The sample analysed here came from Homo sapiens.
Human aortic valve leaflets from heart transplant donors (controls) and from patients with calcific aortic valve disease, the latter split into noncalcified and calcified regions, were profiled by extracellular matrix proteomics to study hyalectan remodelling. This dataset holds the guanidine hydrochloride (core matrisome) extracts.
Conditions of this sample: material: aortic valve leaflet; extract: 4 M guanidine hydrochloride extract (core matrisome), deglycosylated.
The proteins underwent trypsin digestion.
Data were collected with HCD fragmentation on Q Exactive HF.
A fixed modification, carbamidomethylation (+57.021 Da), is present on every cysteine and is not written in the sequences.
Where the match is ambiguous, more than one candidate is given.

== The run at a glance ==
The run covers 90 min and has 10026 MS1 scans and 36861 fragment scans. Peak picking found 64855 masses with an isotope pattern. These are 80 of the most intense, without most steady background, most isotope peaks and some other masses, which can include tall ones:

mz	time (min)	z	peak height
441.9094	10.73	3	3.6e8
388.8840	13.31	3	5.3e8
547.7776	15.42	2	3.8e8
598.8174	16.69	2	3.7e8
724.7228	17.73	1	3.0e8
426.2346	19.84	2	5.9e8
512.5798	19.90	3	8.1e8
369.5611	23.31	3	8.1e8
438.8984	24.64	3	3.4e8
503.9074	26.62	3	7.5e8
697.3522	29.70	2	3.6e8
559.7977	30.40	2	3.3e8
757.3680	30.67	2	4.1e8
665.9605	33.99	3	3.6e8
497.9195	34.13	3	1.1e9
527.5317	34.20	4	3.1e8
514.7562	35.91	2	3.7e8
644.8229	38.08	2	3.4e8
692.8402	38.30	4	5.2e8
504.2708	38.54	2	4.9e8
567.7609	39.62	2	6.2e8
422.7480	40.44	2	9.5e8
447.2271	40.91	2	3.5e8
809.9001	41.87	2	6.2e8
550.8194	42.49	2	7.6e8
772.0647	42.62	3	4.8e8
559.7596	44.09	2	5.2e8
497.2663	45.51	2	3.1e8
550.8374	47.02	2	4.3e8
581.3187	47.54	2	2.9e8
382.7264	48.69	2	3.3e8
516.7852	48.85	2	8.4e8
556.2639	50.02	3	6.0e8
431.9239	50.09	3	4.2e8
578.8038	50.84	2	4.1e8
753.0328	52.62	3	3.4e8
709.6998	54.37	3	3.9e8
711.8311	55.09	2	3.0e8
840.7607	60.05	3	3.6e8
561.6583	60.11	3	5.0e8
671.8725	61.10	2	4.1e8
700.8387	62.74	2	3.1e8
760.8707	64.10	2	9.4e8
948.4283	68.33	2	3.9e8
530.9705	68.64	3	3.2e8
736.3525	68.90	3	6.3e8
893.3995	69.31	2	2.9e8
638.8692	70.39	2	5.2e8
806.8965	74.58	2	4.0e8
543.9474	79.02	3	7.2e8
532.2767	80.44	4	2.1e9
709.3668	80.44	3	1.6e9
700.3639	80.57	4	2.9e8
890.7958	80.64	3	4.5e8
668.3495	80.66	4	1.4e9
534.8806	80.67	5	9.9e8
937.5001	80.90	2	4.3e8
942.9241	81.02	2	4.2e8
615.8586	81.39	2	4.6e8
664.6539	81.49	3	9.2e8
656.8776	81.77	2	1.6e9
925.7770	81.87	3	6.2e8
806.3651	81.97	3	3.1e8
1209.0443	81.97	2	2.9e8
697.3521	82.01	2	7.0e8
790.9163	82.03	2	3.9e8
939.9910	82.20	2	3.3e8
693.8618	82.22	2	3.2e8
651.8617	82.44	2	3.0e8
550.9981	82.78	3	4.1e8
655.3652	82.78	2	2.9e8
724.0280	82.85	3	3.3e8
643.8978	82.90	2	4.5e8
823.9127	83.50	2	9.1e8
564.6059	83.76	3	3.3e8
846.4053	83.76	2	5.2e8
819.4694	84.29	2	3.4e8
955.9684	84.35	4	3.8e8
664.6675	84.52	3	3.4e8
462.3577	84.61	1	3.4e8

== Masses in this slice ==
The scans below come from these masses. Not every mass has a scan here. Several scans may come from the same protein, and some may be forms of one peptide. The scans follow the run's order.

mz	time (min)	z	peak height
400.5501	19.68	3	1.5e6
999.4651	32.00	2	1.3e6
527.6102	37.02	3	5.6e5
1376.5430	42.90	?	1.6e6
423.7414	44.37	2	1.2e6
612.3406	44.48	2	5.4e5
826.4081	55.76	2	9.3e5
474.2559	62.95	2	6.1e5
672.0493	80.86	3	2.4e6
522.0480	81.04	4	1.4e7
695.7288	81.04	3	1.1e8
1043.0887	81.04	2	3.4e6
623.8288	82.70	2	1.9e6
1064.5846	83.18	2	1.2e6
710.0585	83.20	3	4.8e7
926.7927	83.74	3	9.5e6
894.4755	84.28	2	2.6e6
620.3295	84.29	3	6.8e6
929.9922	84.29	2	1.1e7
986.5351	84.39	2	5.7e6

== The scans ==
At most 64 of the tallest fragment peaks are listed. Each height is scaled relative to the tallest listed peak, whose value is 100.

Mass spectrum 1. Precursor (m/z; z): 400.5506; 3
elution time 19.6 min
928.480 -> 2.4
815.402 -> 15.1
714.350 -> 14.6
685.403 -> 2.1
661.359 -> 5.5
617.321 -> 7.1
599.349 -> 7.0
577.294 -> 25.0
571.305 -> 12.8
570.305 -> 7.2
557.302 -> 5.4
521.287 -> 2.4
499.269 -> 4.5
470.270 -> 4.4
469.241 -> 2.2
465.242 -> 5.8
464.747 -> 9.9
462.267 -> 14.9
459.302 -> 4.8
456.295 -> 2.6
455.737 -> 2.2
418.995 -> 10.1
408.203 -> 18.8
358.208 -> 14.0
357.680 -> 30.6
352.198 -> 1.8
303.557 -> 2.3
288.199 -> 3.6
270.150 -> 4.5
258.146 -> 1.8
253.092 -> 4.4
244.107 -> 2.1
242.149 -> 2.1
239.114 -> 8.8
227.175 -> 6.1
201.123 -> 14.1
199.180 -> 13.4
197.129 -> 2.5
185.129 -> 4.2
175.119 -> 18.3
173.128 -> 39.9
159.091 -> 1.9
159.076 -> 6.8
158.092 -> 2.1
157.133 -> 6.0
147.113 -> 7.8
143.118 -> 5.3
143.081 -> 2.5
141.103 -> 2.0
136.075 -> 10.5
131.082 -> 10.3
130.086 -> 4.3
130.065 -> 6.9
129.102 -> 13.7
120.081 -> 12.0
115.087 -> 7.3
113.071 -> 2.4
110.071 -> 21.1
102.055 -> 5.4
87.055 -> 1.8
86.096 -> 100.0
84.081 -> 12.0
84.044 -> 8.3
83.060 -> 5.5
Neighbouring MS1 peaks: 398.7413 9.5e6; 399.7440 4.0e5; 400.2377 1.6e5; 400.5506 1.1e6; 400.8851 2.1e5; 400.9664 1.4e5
Peptide call: SLGSAGPSGTLPR
Chance of being right: 0.90
Runners-up: n/a
Peak annotations: y1 175.12 | b2 201.12 | b3 258.15 | b9 714.35 | b10 815.40 | b11 928.48 | y1-NH3 158.09 | a2 173.13 | imm L/I 86.10

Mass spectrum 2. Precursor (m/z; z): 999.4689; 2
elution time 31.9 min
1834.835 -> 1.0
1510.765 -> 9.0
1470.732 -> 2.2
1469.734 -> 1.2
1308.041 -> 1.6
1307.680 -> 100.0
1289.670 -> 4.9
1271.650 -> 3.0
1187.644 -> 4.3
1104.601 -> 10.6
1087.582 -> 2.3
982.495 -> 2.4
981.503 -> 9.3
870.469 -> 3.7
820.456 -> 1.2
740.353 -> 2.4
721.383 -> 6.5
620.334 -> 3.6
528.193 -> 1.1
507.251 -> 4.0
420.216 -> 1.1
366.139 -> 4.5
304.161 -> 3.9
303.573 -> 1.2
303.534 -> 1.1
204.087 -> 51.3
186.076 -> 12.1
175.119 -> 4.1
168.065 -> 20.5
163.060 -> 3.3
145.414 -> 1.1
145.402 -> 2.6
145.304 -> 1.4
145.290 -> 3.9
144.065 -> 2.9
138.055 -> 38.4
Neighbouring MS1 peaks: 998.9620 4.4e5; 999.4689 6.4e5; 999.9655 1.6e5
Peptide call: GLN[Glycan:HexNAc2Hex3]VTLSSTGR as its M+1 isotope
Chance of being right: 0.90
Runners-up: n/a
Peak annotations: y1 175.12 | y4 420.22 | y5 507.25 | y6 620.33 | y7 721.38 | y8 820.46 | HexNAc fragment oxonium 138.06 | HexNAc fragment oxonium 144.07 | HexNAc-2H2O oxonium 168.07 | HexNAc-H2O oxonium 186.08 | HexNAc oxonium 204.09 | HexHexNAc oxonium 366.14 | Hex2HexNAc oxonium 528.19 | Y0 1104.60 | Y1 1307.68 | Y2 1510.77

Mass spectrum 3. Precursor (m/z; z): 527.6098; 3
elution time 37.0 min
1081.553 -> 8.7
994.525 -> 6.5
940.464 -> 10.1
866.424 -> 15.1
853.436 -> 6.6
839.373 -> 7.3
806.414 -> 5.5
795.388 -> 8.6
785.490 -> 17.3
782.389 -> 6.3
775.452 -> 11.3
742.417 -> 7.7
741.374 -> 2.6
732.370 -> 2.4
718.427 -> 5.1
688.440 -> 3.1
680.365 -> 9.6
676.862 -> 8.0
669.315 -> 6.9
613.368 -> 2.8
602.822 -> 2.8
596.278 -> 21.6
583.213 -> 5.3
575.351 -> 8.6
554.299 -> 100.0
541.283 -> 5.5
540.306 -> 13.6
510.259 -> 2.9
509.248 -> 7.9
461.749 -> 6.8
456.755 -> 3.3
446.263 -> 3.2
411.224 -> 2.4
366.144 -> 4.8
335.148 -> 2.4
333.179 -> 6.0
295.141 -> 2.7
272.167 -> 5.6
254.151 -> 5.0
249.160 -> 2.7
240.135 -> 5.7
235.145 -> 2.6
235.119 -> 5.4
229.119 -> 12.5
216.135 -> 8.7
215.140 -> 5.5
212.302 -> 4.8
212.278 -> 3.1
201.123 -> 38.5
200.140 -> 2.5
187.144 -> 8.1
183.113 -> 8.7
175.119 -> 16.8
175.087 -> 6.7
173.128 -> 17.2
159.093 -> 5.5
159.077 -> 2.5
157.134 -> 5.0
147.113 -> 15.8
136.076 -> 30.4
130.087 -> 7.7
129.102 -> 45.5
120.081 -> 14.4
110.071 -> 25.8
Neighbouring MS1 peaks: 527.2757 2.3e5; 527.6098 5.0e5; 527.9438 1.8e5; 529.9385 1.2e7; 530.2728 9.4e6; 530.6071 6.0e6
Peptide call: VEASISKAN[Deamidated]SFLGEK
Chance of being right: 0.99
Runners-up: n/a
Peak annotations: y1 147.11 | y3 333.18 | y4 446.26 | y6 680.37 | y7 795.39 | y8 866.42 | y9 994.53 | y10 1081.55 | y10++ 541.28 | y13++ 676.86 | y14++ 741.37 | b2 229.12 | y1-H2O 129.10 | y1-NH3 130.09 | y14-H2O++ 732.37 | a2 201.12 | imm F 120.08

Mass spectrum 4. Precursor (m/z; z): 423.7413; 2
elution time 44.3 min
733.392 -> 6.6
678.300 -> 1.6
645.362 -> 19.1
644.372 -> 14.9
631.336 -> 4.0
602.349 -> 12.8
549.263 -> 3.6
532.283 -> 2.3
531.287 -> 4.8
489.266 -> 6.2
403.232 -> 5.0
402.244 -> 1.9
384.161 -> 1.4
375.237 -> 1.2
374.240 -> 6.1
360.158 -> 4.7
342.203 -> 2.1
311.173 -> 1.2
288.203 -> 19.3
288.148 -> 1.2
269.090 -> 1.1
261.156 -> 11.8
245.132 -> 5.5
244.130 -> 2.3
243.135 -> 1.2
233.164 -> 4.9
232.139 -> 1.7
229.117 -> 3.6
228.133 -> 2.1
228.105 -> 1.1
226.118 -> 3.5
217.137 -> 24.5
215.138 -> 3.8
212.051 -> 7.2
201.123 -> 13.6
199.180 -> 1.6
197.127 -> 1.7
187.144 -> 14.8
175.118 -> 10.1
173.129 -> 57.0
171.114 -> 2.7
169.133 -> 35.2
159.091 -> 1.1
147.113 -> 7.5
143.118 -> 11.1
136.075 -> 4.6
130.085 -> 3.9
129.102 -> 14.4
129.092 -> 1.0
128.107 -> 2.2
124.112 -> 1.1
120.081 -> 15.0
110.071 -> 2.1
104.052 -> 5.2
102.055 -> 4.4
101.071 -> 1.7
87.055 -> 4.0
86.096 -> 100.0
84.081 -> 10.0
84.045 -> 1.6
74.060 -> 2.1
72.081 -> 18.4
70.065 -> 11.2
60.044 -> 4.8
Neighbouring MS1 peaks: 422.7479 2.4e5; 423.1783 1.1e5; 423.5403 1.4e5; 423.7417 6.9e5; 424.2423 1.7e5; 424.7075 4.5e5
Peptide call: LMLDLNK
Chance of being right: 0.99
Runners-up: n/a
Peak annotations: y1 147.11 | y2 261.16 | y3 374.24 | y4 489.27 | y5 602.35 | y6 733.39 | b2 245.13 | y1-H2O 129.10 | y1-NH3 130.09 | y2-NH3 244.13 | a2 217.14 | int LDL 342.20 | int MLD 360.16 | imm K-NH3 84.08 | imm L/I 86.10 | imm N 87.06 | imm M 104.05

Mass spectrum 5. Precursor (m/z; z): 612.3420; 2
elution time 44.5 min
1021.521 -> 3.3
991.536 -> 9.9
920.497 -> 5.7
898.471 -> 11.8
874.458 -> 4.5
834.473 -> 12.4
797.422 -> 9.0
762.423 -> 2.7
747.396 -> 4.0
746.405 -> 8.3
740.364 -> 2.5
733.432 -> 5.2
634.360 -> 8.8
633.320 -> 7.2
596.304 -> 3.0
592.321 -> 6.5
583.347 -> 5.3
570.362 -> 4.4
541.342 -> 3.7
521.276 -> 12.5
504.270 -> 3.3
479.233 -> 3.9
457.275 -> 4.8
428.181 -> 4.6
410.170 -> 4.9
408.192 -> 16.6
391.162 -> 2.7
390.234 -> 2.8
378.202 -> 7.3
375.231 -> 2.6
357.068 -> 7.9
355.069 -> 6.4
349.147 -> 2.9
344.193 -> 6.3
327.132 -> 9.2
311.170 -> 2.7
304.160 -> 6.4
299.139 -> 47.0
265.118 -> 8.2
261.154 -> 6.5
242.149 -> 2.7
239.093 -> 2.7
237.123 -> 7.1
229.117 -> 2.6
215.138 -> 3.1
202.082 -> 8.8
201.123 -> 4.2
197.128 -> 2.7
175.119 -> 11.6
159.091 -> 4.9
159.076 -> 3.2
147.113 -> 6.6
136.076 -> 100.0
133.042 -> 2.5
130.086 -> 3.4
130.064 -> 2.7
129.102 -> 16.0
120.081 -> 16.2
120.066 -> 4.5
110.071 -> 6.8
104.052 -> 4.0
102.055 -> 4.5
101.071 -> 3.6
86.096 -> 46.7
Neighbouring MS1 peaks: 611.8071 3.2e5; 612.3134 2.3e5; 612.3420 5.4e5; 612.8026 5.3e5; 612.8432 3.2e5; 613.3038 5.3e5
Peptide call: ASAGLLGAHAAAIT
Chance of being right: 0.35
Runners-up: n/a
Peak annotations: y1 120.07 | b2 159.08 | b11 920.50 | b12 991.54 | y1-H2O 102.06 | y2-H2O 215.14 | imm L/I 86.10 | imm H 110.07

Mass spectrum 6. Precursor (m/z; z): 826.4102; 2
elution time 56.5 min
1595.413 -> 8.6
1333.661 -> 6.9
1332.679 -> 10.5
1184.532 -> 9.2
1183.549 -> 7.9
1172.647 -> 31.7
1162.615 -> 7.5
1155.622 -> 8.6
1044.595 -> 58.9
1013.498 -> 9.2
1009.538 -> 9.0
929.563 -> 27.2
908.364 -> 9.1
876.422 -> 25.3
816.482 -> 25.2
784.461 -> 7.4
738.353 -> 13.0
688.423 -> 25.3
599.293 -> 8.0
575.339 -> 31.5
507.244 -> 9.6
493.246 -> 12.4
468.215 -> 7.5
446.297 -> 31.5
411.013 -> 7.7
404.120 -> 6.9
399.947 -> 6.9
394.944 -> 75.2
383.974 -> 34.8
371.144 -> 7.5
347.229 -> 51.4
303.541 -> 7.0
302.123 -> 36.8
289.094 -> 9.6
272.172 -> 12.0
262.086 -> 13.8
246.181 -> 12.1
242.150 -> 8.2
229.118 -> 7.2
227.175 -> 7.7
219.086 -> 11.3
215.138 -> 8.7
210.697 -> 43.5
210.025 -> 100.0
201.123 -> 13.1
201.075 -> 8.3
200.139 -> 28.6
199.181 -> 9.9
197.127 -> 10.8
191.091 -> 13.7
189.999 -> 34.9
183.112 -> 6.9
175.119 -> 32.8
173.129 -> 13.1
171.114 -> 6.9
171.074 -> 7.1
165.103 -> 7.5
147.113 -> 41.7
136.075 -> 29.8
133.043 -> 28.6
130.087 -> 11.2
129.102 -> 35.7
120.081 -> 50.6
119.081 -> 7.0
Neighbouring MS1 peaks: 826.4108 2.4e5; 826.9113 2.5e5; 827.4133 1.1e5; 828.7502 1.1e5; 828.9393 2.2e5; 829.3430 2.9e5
Peptide call: N[Deamidated]TTCQDLQIEVTVK as its M+2 isotope
Chance of being right: 0.90
Runners-up: n/a
Peak annotations: y1 147.11 | y2 246.18 | y3 347.23 | y4 446.30 | y5 575.34 | y6 688.42 | y7 816.48 | y8 929.56 | y9 1044.60 | y10 1172.65 | y11 1332.68 | y1-H2O 129.10 | y1-NH3 130.09 | y10-NH3 1155.62 | int CQD 404.12 | imm C(cam) 133.04

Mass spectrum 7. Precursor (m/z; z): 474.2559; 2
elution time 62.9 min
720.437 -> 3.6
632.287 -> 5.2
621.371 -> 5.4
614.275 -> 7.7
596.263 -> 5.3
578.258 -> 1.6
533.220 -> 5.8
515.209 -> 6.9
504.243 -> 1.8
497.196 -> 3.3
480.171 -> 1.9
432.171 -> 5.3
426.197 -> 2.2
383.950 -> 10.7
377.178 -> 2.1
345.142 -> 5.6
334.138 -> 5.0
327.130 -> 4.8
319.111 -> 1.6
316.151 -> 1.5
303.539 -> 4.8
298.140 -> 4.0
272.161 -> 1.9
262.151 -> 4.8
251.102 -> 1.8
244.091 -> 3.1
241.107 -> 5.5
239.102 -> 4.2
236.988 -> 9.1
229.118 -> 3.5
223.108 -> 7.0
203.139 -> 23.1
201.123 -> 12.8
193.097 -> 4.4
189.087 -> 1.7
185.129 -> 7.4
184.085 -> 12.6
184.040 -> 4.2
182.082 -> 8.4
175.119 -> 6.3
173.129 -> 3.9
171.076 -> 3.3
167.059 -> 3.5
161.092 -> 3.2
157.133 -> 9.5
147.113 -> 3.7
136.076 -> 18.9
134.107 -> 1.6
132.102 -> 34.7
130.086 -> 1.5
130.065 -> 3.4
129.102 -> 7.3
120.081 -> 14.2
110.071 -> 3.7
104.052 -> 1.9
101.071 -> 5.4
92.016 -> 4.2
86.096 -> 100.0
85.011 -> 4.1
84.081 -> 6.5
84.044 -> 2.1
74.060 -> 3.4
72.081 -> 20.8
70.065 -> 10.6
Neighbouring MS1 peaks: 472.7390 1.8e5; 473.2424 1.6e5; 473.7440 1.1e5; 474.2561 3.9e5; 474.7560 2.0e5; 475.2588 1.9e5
Peptide call: STQDTVIAL
Chance of being right: 0.99
Runners-up: n/a
Peak annotations: y1 132.10 | y2 203.14 | b2 189.09 | b4 432.17 | b5 533.22 | b6 632.29 | y2-H2O 185.13 | b2-H2O 171.08 | b5-H2O 515.21 | b6-H2O 614.28 | a2 161.09 | int TV-CO 173.13 | int TV 201.12 | int QD 244.09 | int DTV-H2O 298.14 | int DTV 316.15 | int TQD-H2O 327.13 | int TQD 345.14 | imm V 72.08 | imm T 74.06 | imm Q-NH3 84.04 | imm L/I 86.10 | imm Q 101.07

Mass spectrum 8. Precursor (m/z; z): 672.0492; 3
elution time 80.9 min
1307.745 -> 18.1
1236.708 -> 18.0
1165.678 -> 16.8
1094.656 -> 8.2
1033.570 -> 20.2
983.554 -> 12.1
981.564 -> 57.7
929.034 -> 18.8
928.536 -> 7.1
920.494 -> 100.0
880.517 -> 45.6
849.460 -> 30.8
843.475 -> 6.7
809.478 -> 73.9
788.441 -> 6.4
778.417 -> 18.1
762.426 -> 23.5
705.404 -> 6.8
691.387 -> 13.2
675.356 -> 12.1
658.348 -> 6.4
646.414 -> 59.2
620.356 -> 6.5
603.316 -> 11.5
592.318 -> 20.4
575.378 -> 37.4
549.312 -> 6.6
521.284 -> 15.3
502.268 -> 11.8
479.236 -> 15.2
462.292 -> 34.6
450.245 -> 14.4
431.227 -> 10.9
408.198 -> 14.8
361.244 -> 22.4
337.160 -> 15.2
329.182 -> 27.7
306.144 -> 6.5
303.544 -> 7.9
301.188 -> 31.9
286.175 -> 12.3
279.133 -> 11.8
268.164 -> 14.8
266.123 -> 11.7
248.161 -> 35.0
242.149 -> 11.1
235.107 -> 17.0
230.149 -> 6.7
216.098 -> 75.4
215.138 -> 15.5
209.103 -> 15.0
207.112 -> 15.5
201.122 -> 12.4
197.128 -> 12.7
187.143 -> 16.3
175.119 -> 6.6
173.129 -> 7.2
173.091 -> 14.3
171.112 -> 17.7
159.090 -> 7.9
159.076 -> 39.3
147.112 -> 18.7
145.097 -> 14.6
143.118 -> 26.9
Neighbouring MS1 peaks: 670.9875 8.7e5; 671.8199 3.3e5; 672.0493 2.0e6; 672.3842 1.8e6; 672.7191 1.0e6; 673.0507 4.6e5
Peptide call: SAGLLGAHAAAITAYALTLTK
Chance of being right: 0.99
Runners-up: n/a
Peak annotations: y1 147.11 | y2 248.16 | y3 361.24 | y4 462.29 | y5 575.38 | y6 646.41 | y7 809.48 | y8 880.52 | y9 981.56 | y10 1094.66 | y11 1165.68 | y12 1236.71 | y13 1307.75 | y17++ 843.48 | y19++ 928.54 | b2 159.08 | b3 216.10 | b4 329.18 | b9 778.42 | b10 849.46 | b11 920.49 | b12 1033.57 | y2-H2O 230.15 | a4 301.19 | int GL-CO 143.12 | int TA-CO 145.10 | int GL 171.11 | int TA 173.09 | int IT-CO 187.14 | int IT-H2O 197.13 | int AY-CO 207.11 | int AH 209.10 | int IT 215.14 | int AY 235.11 | int AGL 242.15 | int GAH 266.12 | int AIT-H2O 268.16 | int AIT 286.18 | int AYA 306.14 | int GAHA 337.16

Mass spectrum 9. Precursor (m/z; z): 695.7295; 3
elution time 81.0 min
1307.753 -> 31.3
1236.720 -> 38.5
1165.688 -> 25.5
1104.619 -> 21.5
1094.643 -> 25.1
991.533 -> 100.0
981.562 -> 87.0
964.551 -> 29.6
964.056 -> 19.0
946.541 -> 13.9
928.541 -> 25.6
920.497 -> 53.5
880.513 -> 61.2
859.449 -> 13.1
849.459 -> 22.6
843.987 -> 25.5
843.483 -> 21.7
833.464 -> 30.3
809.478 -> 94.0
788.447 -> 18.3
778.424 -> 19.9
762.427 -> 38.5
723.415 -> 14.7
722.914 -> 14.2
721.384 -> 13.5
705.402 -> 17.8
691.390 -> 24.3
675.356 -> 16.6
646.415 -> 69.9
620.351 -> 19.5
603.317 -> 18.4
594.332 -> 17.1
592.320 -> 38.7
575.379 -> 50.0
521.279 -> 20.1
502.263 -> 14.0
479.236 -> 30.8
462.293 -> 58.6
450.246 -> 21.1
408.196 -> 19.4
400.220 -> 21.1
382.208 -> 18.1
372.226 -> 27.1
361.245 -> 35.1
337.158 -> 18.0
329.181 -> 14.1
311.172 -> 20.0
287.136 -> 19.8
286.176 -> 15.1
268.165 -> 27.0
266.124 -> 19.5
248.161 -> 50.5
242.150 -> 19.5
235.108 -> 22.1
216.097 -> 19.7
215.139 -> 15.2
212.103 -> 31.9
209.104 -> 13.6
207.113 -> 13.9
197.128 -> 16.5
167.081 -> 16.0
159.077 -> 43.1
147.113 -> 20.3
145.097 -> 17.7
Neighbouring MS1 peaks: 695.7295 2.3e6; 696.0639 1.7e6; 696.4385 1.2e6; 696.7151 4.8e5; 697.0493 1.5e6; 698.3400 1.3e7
Relative to scan 8, the neutral mass is about 71.04 Da heavier. Recurring here: scan 8's y8, y9, y10, y11, y12, y13, y17++ and y19++. Moved by the same mass: that scan's b3 to 287.14 (b4 here), b4 to 400.22 (b5 here), b9 to 849.46 (b10 here), b10 to 920.50 (b11 here), b11 to 991.53 (b12 here).
Peptide call: ASAGLLGAHAAAITAYALTLTK
Chance of being right: 0.99
Runners-up: n/a
Peak annotations: y1 147.11 | y2 248.16 | y3 361.25 | y4 462.29 | y5 575.38 | y6 646.42 | y7 809.48 | y8 880.51 | y9 981.56 | y10 1094.64 | y11 1165.69 | y12 1236.72 | y13 1307.75 | y14++ 722.91 | y17++ 843.48 | y19++ 928.54 | y20++ 964.06 | b2 159.08 | b4 287.14 | b5 400.22 | b9 778.42 | b10 849.46 | b11 920.50 | b12 991.53 | b13 1104.62 | b3-H2O 212.10 | b5-H2O 382.21 | b14-H2O++ 594.33 | a5 372.23 | int IT-H2O 197.13 | int AY-CO 207.11 | int AH 209.10 | int IT 215.14 | int SAG 216.10 | int AY 235.11 | int AGL 242.15 | int GAH 266.12 | int AIT-H2O 268.17 | int AIT 286.18 | int SAGL 329.18 | y14++ 13C 723.42 | y17++ 13C 843.99 | y20++ 13C 964.55

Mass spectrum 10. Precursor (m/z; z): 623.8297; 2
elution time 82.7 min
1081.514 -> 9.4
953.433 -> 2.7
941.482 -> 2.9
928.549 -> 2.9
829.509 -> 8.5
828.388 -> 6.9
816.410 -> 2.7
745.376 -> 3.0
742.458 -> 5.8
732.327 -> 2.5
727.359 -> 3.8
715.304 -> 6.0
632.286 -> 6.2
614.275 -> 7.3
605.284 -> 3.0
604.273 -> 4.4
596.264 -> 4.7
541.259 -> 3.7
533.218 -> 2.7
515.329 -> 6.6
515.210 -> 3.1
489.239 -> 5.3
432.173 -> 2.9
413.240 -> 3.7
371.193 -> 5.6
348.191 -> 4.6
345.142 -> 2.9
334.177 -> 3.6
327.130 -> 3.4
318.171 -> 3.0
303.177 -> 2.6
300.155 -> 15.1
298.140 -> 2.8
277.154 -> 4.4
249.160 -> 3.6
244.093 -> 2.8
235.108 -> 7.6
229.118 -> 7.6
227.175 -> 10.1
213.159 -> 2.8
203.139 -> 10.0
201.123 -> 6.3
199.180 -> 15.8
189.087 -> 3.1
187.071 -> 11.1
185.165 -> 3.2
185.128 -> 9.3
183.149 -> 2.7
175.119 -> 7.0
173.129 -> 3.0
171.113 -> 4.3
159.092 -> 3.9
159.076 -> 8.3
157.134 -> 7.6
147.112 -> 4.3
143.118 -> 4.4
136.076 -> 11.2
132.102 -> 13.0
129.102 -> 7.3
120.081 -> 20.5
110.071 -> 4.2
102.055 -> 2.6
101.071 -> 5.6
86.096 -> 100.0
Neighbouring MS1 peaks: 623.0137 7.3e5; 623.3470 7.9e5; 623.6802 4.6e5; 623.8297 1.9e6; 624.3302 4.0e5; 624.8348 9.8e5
Compared with scan 7, the neutral mass is about 299.15 Da heavier. Shared peaks include scan 7's b2, b4, b5, b6, y1 and y2.
Peptide call: STQDTVIALDAL
Chance of being right: 0.99
Runners-up: n/a
Peak annotations: y1 132.10 | y2 203.14 | y3 318.17 | b2 189.09 | b4 432.17 | b5 533.22 | b6 632.29 | b7 745.38 | b8 816.41 | y2-H2O 185.13 | y3-H2O 300.16 | y4-H2O 413.24 | b5-H2O 515.21 | b6-H2O 614.28 | b7-H2O 727.36 | int TQD-H2O 327.13 | int TQD 345.14 | int ALDA 371.19 | imm L/I 86.10 | imm Q 101.07

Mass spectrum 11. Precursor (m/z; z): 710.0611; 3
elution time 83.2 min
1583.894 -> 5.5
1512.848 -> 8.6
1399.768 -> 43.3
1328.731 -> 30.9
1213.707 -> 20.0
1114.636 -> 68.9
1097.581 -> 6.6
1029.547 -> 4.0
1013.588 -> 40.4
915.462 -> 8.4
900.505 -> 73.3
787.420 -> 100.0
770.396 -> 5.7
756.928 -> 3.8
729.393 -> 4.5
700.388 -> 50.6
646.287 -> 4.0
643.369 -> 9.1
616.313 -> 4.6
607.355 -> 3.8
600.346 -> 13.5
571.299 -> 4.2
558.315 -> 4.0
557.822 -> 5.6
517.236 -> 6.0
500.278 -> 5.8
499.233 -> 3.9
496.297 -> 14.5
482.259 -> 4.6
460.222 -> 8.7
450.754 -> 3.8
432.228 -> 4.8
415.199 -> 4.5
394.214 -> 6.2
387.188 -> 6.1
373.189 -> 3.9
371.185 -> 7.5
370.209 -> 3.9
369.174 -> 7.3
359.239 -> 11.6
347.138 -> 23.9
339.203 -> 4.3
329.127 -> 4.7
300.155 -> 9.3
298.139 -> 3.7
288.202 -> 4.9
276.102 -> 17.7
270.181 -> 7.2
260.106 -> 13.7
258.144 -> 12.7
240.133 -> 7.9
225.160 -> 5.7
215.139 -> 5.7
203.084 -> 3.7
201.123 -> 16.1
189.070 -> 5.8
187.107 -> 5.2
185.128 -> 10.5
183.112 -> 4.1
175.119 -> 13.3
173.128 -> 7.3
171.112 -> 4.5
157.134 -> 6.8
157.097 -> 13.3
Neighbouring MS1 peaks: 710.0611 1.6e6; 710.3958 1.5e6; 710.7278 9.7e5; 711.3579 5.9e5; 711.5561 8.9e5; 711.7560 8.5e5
Peptide call: VGLSGMAIADVTLLSGFHALR
Chance of being right: 0.99
Runners-up: n/a
Peak annotations: y1 175.12 | y2 288.20 | y3 359.24 | y4 496.30 | y5 643.37 | y6 700.39 | y7 787.42 | y7++ 394.21 | y8 900.51 | y8++ 450.75 | y9 1013.59 | y10 1114.64 | y10++ 557.82 | y11 1213.71 | y11++ 607.36 | y12 1328.73 | y13 1399.77 | y14 1512.85 | y14++ 756.93 | y15 1583.89 | b2 157.10 | b3 270.18 | b7 616.31 | b8 729.39 | b10 915.46 | y7-NH3 770.40 | b4-H2O 339.20 | int AI-CO 157.13 | int GL 171.11 | int LS-CO 173.13 | int LS-H2O 183.11 | int AI 185.13 | int GM 189.07 | int LS 201.12 | int MA 203.08 | int TL 215.14 | int GLS-H2O 240.13 | int GLS 258.14 | int GMA 260.11 | int SGM 276.10 | int IAD 300.16 | int SGMA 347.14 | int GMAI 373.19 | int ADVT 387.19

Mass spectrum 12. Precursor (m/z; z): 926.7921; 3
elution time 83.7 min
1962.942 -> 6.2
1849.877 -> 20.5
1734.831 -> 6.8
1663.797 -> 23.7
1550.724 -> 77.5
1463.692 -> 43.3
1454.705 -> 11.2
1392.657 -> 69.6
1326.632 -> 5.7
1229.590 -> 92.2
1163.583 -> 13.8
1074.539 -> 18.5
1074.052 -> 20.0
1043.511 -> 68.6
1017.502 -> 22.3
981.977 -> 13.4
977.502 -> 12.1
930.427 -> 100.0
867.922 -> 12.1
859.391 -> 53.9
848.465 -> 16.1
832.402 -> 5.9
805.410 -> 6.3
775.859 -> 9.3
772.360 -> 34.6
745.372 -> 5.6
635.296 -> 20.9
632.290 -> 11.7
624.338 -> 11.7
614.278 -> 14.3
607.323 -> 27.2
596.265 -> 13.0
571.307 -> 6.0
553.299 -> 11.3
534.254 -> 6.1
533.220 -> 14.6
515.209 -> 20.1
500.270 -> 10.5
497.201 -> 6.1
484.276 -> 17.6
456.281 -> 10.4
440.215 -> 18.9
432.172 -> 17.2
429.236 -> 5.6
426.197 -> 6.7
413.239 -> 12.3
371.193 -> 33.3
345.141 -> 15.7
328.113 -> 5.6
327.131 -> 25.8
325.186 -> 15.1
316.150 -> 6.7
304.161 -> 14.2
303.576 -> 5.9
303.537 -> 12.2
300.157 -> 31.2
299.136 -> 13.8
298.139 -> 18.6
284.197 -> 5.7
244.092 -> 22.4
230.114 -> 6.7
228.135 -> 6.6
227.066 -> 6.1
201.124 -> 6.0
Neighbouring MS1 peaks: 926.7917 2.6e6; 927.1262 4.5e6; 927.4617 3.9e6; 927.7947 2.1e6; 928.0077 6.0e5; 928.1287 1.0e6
Relative to scan 10, the neutral mass is about 1531.71 Da heavier. The peaks in common include scan 10's b4, b5, b6 and b7. Shifted by that mass: that scan's y1 to 1663.80 (y14 here), y2 to 1734.83 (y15 here), y3 to 1849.88 (y16 here).
Peptide call: STQDTVIALDALSAYWIASHTTEER
Chance of being right: 0.99
Runners-up: n/a
Peak annotations: y2 304.16 | y4 534.25 | y5 635.30 | y6 772.36 | y7 859.39 | y8 930.43 | y9 1043.51 | y10 1229.59 | y11 1392.66 | y12 1463.69 | y13 1550.72 | y13++ 775.86 | y14 1663.80 | y14++ 832.40 | y15 1734.83 | y15++ 867.92 | y16 1849.88 | y17 1962.94 | y17++ 981.98 | y18++ 1017.50 | y19++ 1074.05 | b4 432.17 | b5 533.22 | b6 632.29 | b7 745.37 | b3-H2O 299.14 | b5-H2O 515.21 | b6-H2O 614.28 | int TV 201.12 | int TQ 230.11 | int QD 244.09 | int VIA 284.20 | int DTV-H2O 298.14 | int ALD 300.16 | int DTV 316.15 | int TQD-H2O 327.13 | int TQD 345.14 | int ALDA 371.19 | int IALD 413.24 | int DTVI 429.24

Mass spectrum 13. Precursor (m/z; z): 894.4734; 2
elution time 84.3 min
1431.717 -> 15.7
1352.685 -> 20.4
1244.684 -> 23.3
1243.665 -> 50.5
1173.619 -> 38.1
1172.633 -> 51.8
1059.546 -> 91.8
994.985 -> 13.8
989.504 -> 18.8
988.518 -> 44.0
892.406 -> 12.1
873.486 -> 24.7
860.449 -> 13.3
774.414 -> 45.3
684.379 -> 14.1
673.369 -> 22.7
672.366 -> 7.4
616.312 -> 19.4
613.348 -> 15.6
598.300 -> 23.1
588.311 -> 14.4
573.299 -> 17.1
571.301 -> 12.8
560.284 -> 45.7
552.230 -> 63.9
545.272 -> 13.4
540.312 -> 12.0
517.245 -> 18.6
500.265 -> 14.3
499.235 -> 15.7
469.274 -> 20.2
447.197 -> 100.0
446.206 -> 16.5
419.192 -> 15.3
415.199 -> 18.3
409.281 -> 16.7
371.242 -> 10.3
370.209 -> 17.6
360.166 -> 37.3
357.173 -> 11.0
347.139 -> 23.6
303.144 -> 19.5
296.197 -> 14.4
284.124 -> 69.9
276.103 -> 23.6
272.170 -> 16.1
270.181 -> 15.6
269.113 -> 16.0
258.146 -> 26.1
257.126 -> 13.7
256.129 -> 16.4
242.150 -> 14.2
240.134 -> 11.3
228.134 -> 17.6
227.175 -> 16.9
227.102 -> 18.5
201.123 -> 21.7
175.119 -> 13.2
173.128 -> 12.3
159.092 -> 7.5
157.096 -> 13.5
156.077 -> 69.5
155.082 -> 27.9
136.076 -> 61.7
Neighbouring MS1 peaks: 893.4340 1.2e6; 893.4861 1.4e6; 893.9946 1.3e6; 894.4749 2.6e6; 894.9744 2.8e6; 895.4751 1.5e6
Compared with scan 11, this peptide measures about 340.23 Da lighter. Shared peaks include that scan's b2, b3 and b7. Moved by the same mass: that scan's y5 to 303.14 (y2 here), y6 to 360.17 (y3 here), y7 to 447.20 (y4 here), y8 to 560.28 (y5 here), y9 to 673.37 (y6 here).
Peptide call: VGLSGMAIADVTLLSGFH
Chance of being right: 0.99
Runners-up: n/a
Peak annotations: y1 156.08 | y2 303.14 | y3 360.17 | y4 447.20 | y5 560.28 | y6 673.37 | y7 774.41 | y8 873.49 | y9 988.52 | y10 1059.55 | y11 1172.63 | y12 1243.67 | y14 1431.72 | b2 157.10 | b3 270.18 | b6 545.27 | b7 616.31 | b7-H2O 598.30 | int LS-CO 173.13 | int LS 201.12 | int LL 227.18 | int GLS-H2O 240.13 | int GLS 258.15 | int SGM 276.10 | int SGMA 347.14

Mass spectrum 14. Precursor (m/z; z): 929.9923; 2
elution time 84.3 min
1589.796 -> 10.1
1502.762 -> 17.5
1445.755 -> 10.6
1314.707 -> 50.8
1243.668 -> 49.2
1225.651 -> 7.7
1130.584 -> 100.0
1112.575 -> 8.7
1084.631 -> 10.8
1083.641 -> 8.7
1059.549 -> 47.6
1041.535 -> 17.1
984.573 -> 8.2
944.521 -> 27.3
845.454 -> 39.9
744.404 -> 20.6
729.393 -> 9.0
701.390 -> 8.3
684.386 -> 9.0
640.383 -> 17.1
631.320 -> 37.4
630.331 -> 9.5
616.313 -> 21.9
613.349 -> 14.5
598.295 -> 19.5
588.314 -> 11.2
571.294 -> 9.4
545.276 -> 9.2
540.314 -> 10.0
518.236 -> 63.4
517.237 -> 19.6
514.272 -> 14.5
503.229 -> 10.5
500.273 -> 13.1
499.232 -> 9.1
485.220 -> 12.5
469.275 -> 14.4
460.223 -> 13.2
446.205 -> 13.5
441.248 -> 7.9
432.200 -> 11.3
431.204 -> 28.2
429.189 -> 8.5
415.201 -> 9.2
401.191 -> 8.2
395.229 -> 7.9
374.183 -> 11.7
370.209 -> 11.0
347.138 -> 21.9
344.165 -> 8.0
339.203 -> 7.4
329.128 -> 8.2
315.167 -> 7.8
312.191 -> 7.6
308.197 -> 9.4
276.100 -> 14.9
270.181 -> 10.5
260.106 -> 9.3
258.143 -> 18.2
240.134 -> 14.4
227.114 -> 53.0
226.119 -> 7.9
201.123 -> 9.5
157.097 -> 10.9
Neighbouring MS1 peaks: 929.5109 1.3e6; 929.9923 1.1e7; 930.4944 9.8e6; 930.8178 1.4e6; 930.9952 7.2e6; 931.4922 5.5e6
Against scan 13, the neutral mass is about 71.04 Da heavier. The two peak together, so the shorter may have broken off the longer in the ion source. Shared peaks include scan 13's b2, b3, b6 and b7. Shifted by that mass: that scan's y1 to 227.11 (y2 here), y2 to 374.18 (y3 here), y3 to 431.20 (y4 here), y4 to 518.24 (y5 here), y5 to 631.32 (y6 here).
Peptide call: VGLSGMAIADVTLLSGFHA
Chance of being right: 0.99
Runners-up: n/a
Peak annotations: y2 227.11 | y3 374.18 | y4 431.20 | y5 518.24 | y6 631.32 | y7 744.40 | y8 845.45 | y9 944.52 | y10 1059.55 | y11 1130.58 | y12 1243.67 | y13 1314.71 | y14 1445.76 | y15 1502.76 | y16 1589.80 | b2 157.10 | b3 270.18 | b6 545.28 | b7 616.31 | b8 729.39 | y10-H2O 1041.54 | y11-H2O 1112.58 | y12-H2O 1225.65 | b4-H2O 339.20 | a7 588.31 | int LS 201.12 | int GLS-H2O 240.13 | int GLS 258.14 | int GMA 260.11 | int SGM 276.10 | int GLSG 315.17 | int SGMA 347.14 | int SGFH 429.19

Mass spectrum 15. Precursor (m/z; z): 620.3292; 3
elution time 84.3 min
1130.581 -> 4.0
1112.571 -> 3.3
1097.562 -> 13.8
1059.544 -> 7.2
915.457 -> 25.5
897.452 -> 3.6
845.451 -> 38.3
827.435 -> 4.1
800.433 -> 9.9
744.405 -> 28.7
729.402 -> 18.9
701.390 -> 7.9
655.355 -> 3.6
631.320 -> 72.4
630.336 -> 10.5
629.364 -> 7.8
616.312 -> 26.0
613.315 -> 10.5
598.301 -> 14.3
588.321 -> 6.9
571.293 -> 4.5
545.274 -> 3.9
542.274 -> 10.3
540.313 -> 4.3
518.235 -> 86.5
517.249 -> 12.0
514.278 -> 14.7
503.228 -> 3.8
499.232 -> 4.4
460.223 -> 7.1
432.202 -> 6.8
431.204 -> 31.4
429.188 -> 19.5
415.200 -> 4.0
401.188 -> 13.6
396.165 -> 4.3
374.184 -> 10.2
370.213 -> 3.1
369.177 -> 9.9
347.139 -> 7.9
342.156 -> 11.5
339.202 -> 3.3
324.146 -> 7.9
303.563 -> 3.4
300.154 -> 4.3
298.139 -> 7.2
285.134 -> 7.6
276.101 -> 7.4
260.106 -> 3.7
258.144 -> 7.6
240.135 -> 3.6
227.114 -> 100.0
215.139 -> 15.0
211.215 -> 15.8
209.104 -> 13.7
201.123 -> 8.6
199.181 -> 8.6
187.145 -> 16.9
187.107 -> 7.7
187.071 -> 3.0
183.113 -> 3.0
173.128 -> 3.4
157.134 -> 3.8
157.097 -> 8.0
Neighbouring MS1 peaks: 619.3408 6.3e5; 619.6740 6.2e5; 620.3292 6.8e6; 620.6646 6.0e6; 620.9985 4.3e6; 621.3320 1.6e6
The same neutral mass as scan 14, in a different charge state and at about the same time. Shared peaks include scan 14's y3, y4, y5, y6, y7, y8, y10 and y11.
Peptide call: VGLSGMAIADVTLLSGFHA
Chance of being right: 0.99
Runners-up: n/a
Peak annotations: y2 227.11 | y3 374.18 | y4 431.20 | y5 518.24 | y6 631.32 | y7 744.41 | y8 845.45 | y10 1059.54 | y11 1130.58 | b2 157.10 | b6 545.27 | b7 616.31 | b8 729.40 | b9 800.43 | b10 915.46 | y2-H2O 209.10 | y6-H2O 613.32 | y8-H2O 827.44 | y11-H2O 1112.57 | b4-H2O 339.20 | b7-H2O 598.30 | b10-H2O 897.45 | b12-H2O 1097.56 | a7 588.32 | int LS-CO 173.13 | int LS-H2O 183.11 | int AD 187.07 | int TL-CO 187.15 | int LS 201.12 | int TL 215.14 | int GLS-H2O 240.14 | int GLS 258.14 | int GMA 260.11 | int SGM 276.10 | int FH 285.13 | int IAD 300.15 | int GFH 342.16 | int SGMA 347.14 | int SGFH 429.19

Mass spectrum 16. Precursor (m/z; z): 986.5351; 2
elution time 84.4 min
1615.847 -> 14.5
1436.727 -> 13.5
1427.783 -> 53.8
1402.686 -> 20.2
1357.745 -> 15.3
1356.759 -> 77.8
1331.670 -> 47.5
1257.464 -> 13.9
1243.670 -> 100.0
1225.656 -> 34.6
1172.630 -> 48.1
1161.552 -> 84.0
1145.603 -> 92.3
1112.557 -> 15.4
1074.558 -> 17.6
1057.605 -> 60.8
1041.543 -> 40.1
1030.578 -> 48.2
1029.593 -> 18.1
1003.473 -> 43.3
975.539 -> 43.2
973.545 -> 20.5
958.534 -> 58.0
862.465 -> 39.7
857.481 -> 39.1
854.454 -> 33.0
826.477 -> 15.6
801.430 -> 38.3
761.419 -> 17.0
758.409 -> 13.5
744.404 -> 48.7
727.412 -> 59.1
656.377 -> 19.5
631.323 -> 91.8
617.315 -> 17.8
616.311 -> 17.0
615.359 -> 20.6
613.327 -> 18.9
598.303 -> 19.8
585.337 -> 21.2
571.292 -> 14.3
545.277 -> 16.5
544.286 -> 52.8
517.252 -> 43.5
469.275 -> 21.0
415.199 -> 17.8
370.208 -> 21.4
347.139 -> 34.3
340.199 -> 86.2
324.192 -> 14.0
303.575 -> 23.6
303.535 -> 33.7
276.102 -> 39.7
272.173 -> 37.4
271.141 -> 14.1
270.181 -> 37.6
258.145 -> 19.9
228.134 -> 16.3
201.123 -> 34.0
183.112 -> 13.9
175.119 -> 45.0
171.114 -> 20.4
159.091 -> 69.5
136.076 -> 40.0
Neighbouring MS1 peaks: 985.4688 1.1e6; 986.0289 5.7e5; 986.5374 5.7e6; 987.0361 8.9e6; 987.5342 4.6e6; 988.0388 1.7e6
Compared with scan 14, this peptide measures about 113.09 Da heavier. Recurring here: scan 14's b3, b6 and b7. Moved by the same mass: that scan's y2 to 340.20 (y3 here), y4 to 544.29 (y5 here), y5 to 631.32 (y6 here), y6 to 744.40 (y7 here), y7 to 857.48 (y8 here).
Peptide call: VGLSGMAIADVTLLSGFHAL
Chance of being right: 0.99
Runners-up: n/a
Peak annotations: y3 340.20 | y5 544.29 | y6 631.32 | y7 744.40 | y8 857.48 | y9 958.53 | y10 1057.61 | y11 1172.63 | y12 1243.67 | y13 1356.76 | y14 1427.78 | y16 1615.85 | b3 270.18 | b6 545.28 | b7 616.31 | y12-H2O 1225.66 | y12-H2O++ 613.33 | b7-H2O 598.30 | int GLS 258.15 | int SGM 276.10 | int SGMA 347.14

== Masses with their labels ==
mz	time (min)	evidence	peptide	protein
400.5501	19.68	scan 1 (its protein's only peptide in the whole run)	SLGSAGPSGTLPR	PPP1R13L (rests on one peptide)
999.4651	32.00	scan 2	GLN[Glycan:HexNAc2Hex3]VTLSSTGR as its M+1 isotope	C4A (or a close relative)
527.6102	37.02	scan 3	VEASISKAN[Deamidated]SFLGEK	C4A
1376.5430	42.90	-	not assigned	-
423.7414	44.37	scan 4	LMLDLNK	HADHB
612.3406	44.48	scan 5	ASAGLLGAHAAAIT (only a guess)	C4A (or a close relative), if the peptide is right
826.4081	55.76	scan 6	N[Deamidated]TTCQDLQIEVTVK as its M+2 isotope	C4A (or a close relative)
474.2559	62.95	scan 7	STQDTVIAL	C4A (or a close relative)
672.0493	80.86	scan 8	SAGLLGAHAAAITAYALTLTK	C4A (or a close relative)
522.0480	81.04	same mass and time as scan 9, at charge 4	ASAGLLGAHAAAITAYALTLTK	C4A (or a close relative)
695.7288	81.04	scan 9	ASAGLLGAHAAAITAYALTLTK	C4A (or a close relative)
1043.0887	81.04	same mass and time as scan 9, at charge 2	ASAGLLGAHAAAITAYALTLTK	C4A (or a close relative)
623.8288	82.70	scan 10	STQDTVIALDAL	C4A (or a close relative)
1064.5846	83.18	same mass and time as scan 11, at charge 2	VGLSGMAIADVTLLSGFHALR	C4A (or a close relative)
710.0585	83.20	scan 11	VGLSGMAIADVTLLSGFHALR	C4A (or a close relative)
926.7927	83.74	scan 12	STQDTVIALDALSAYWIASHTTEER	C4A (or a close relative)
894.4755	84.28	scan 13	VGLSGMAIADVTLLSGFH	C4A (or a close relative)
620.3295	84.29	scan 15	VGLSGMAIADVTLLSGFHA	C4A (or a close relative)
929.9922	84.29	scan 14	VGLSGMAIADVTLLSGFHA	C4A (or a close relative)
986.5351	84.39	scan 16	VGLSGMAIADVTLLSGFHAL	C4A (or a close relative)

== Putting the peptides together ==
- Scans 2, 3, 6, 7, 8, 9, 10, 11, 12, 13, 14, 15 and 16: 12 peptides of Complement C4-A (C4A, P0C0L4). These scans cover residues 1168-1204, 1301-1336, 1391-1404 and 1478-1498 of its 1744 residues. 11 of the peptides could also come from a close relative. Scan 5 may belong here too.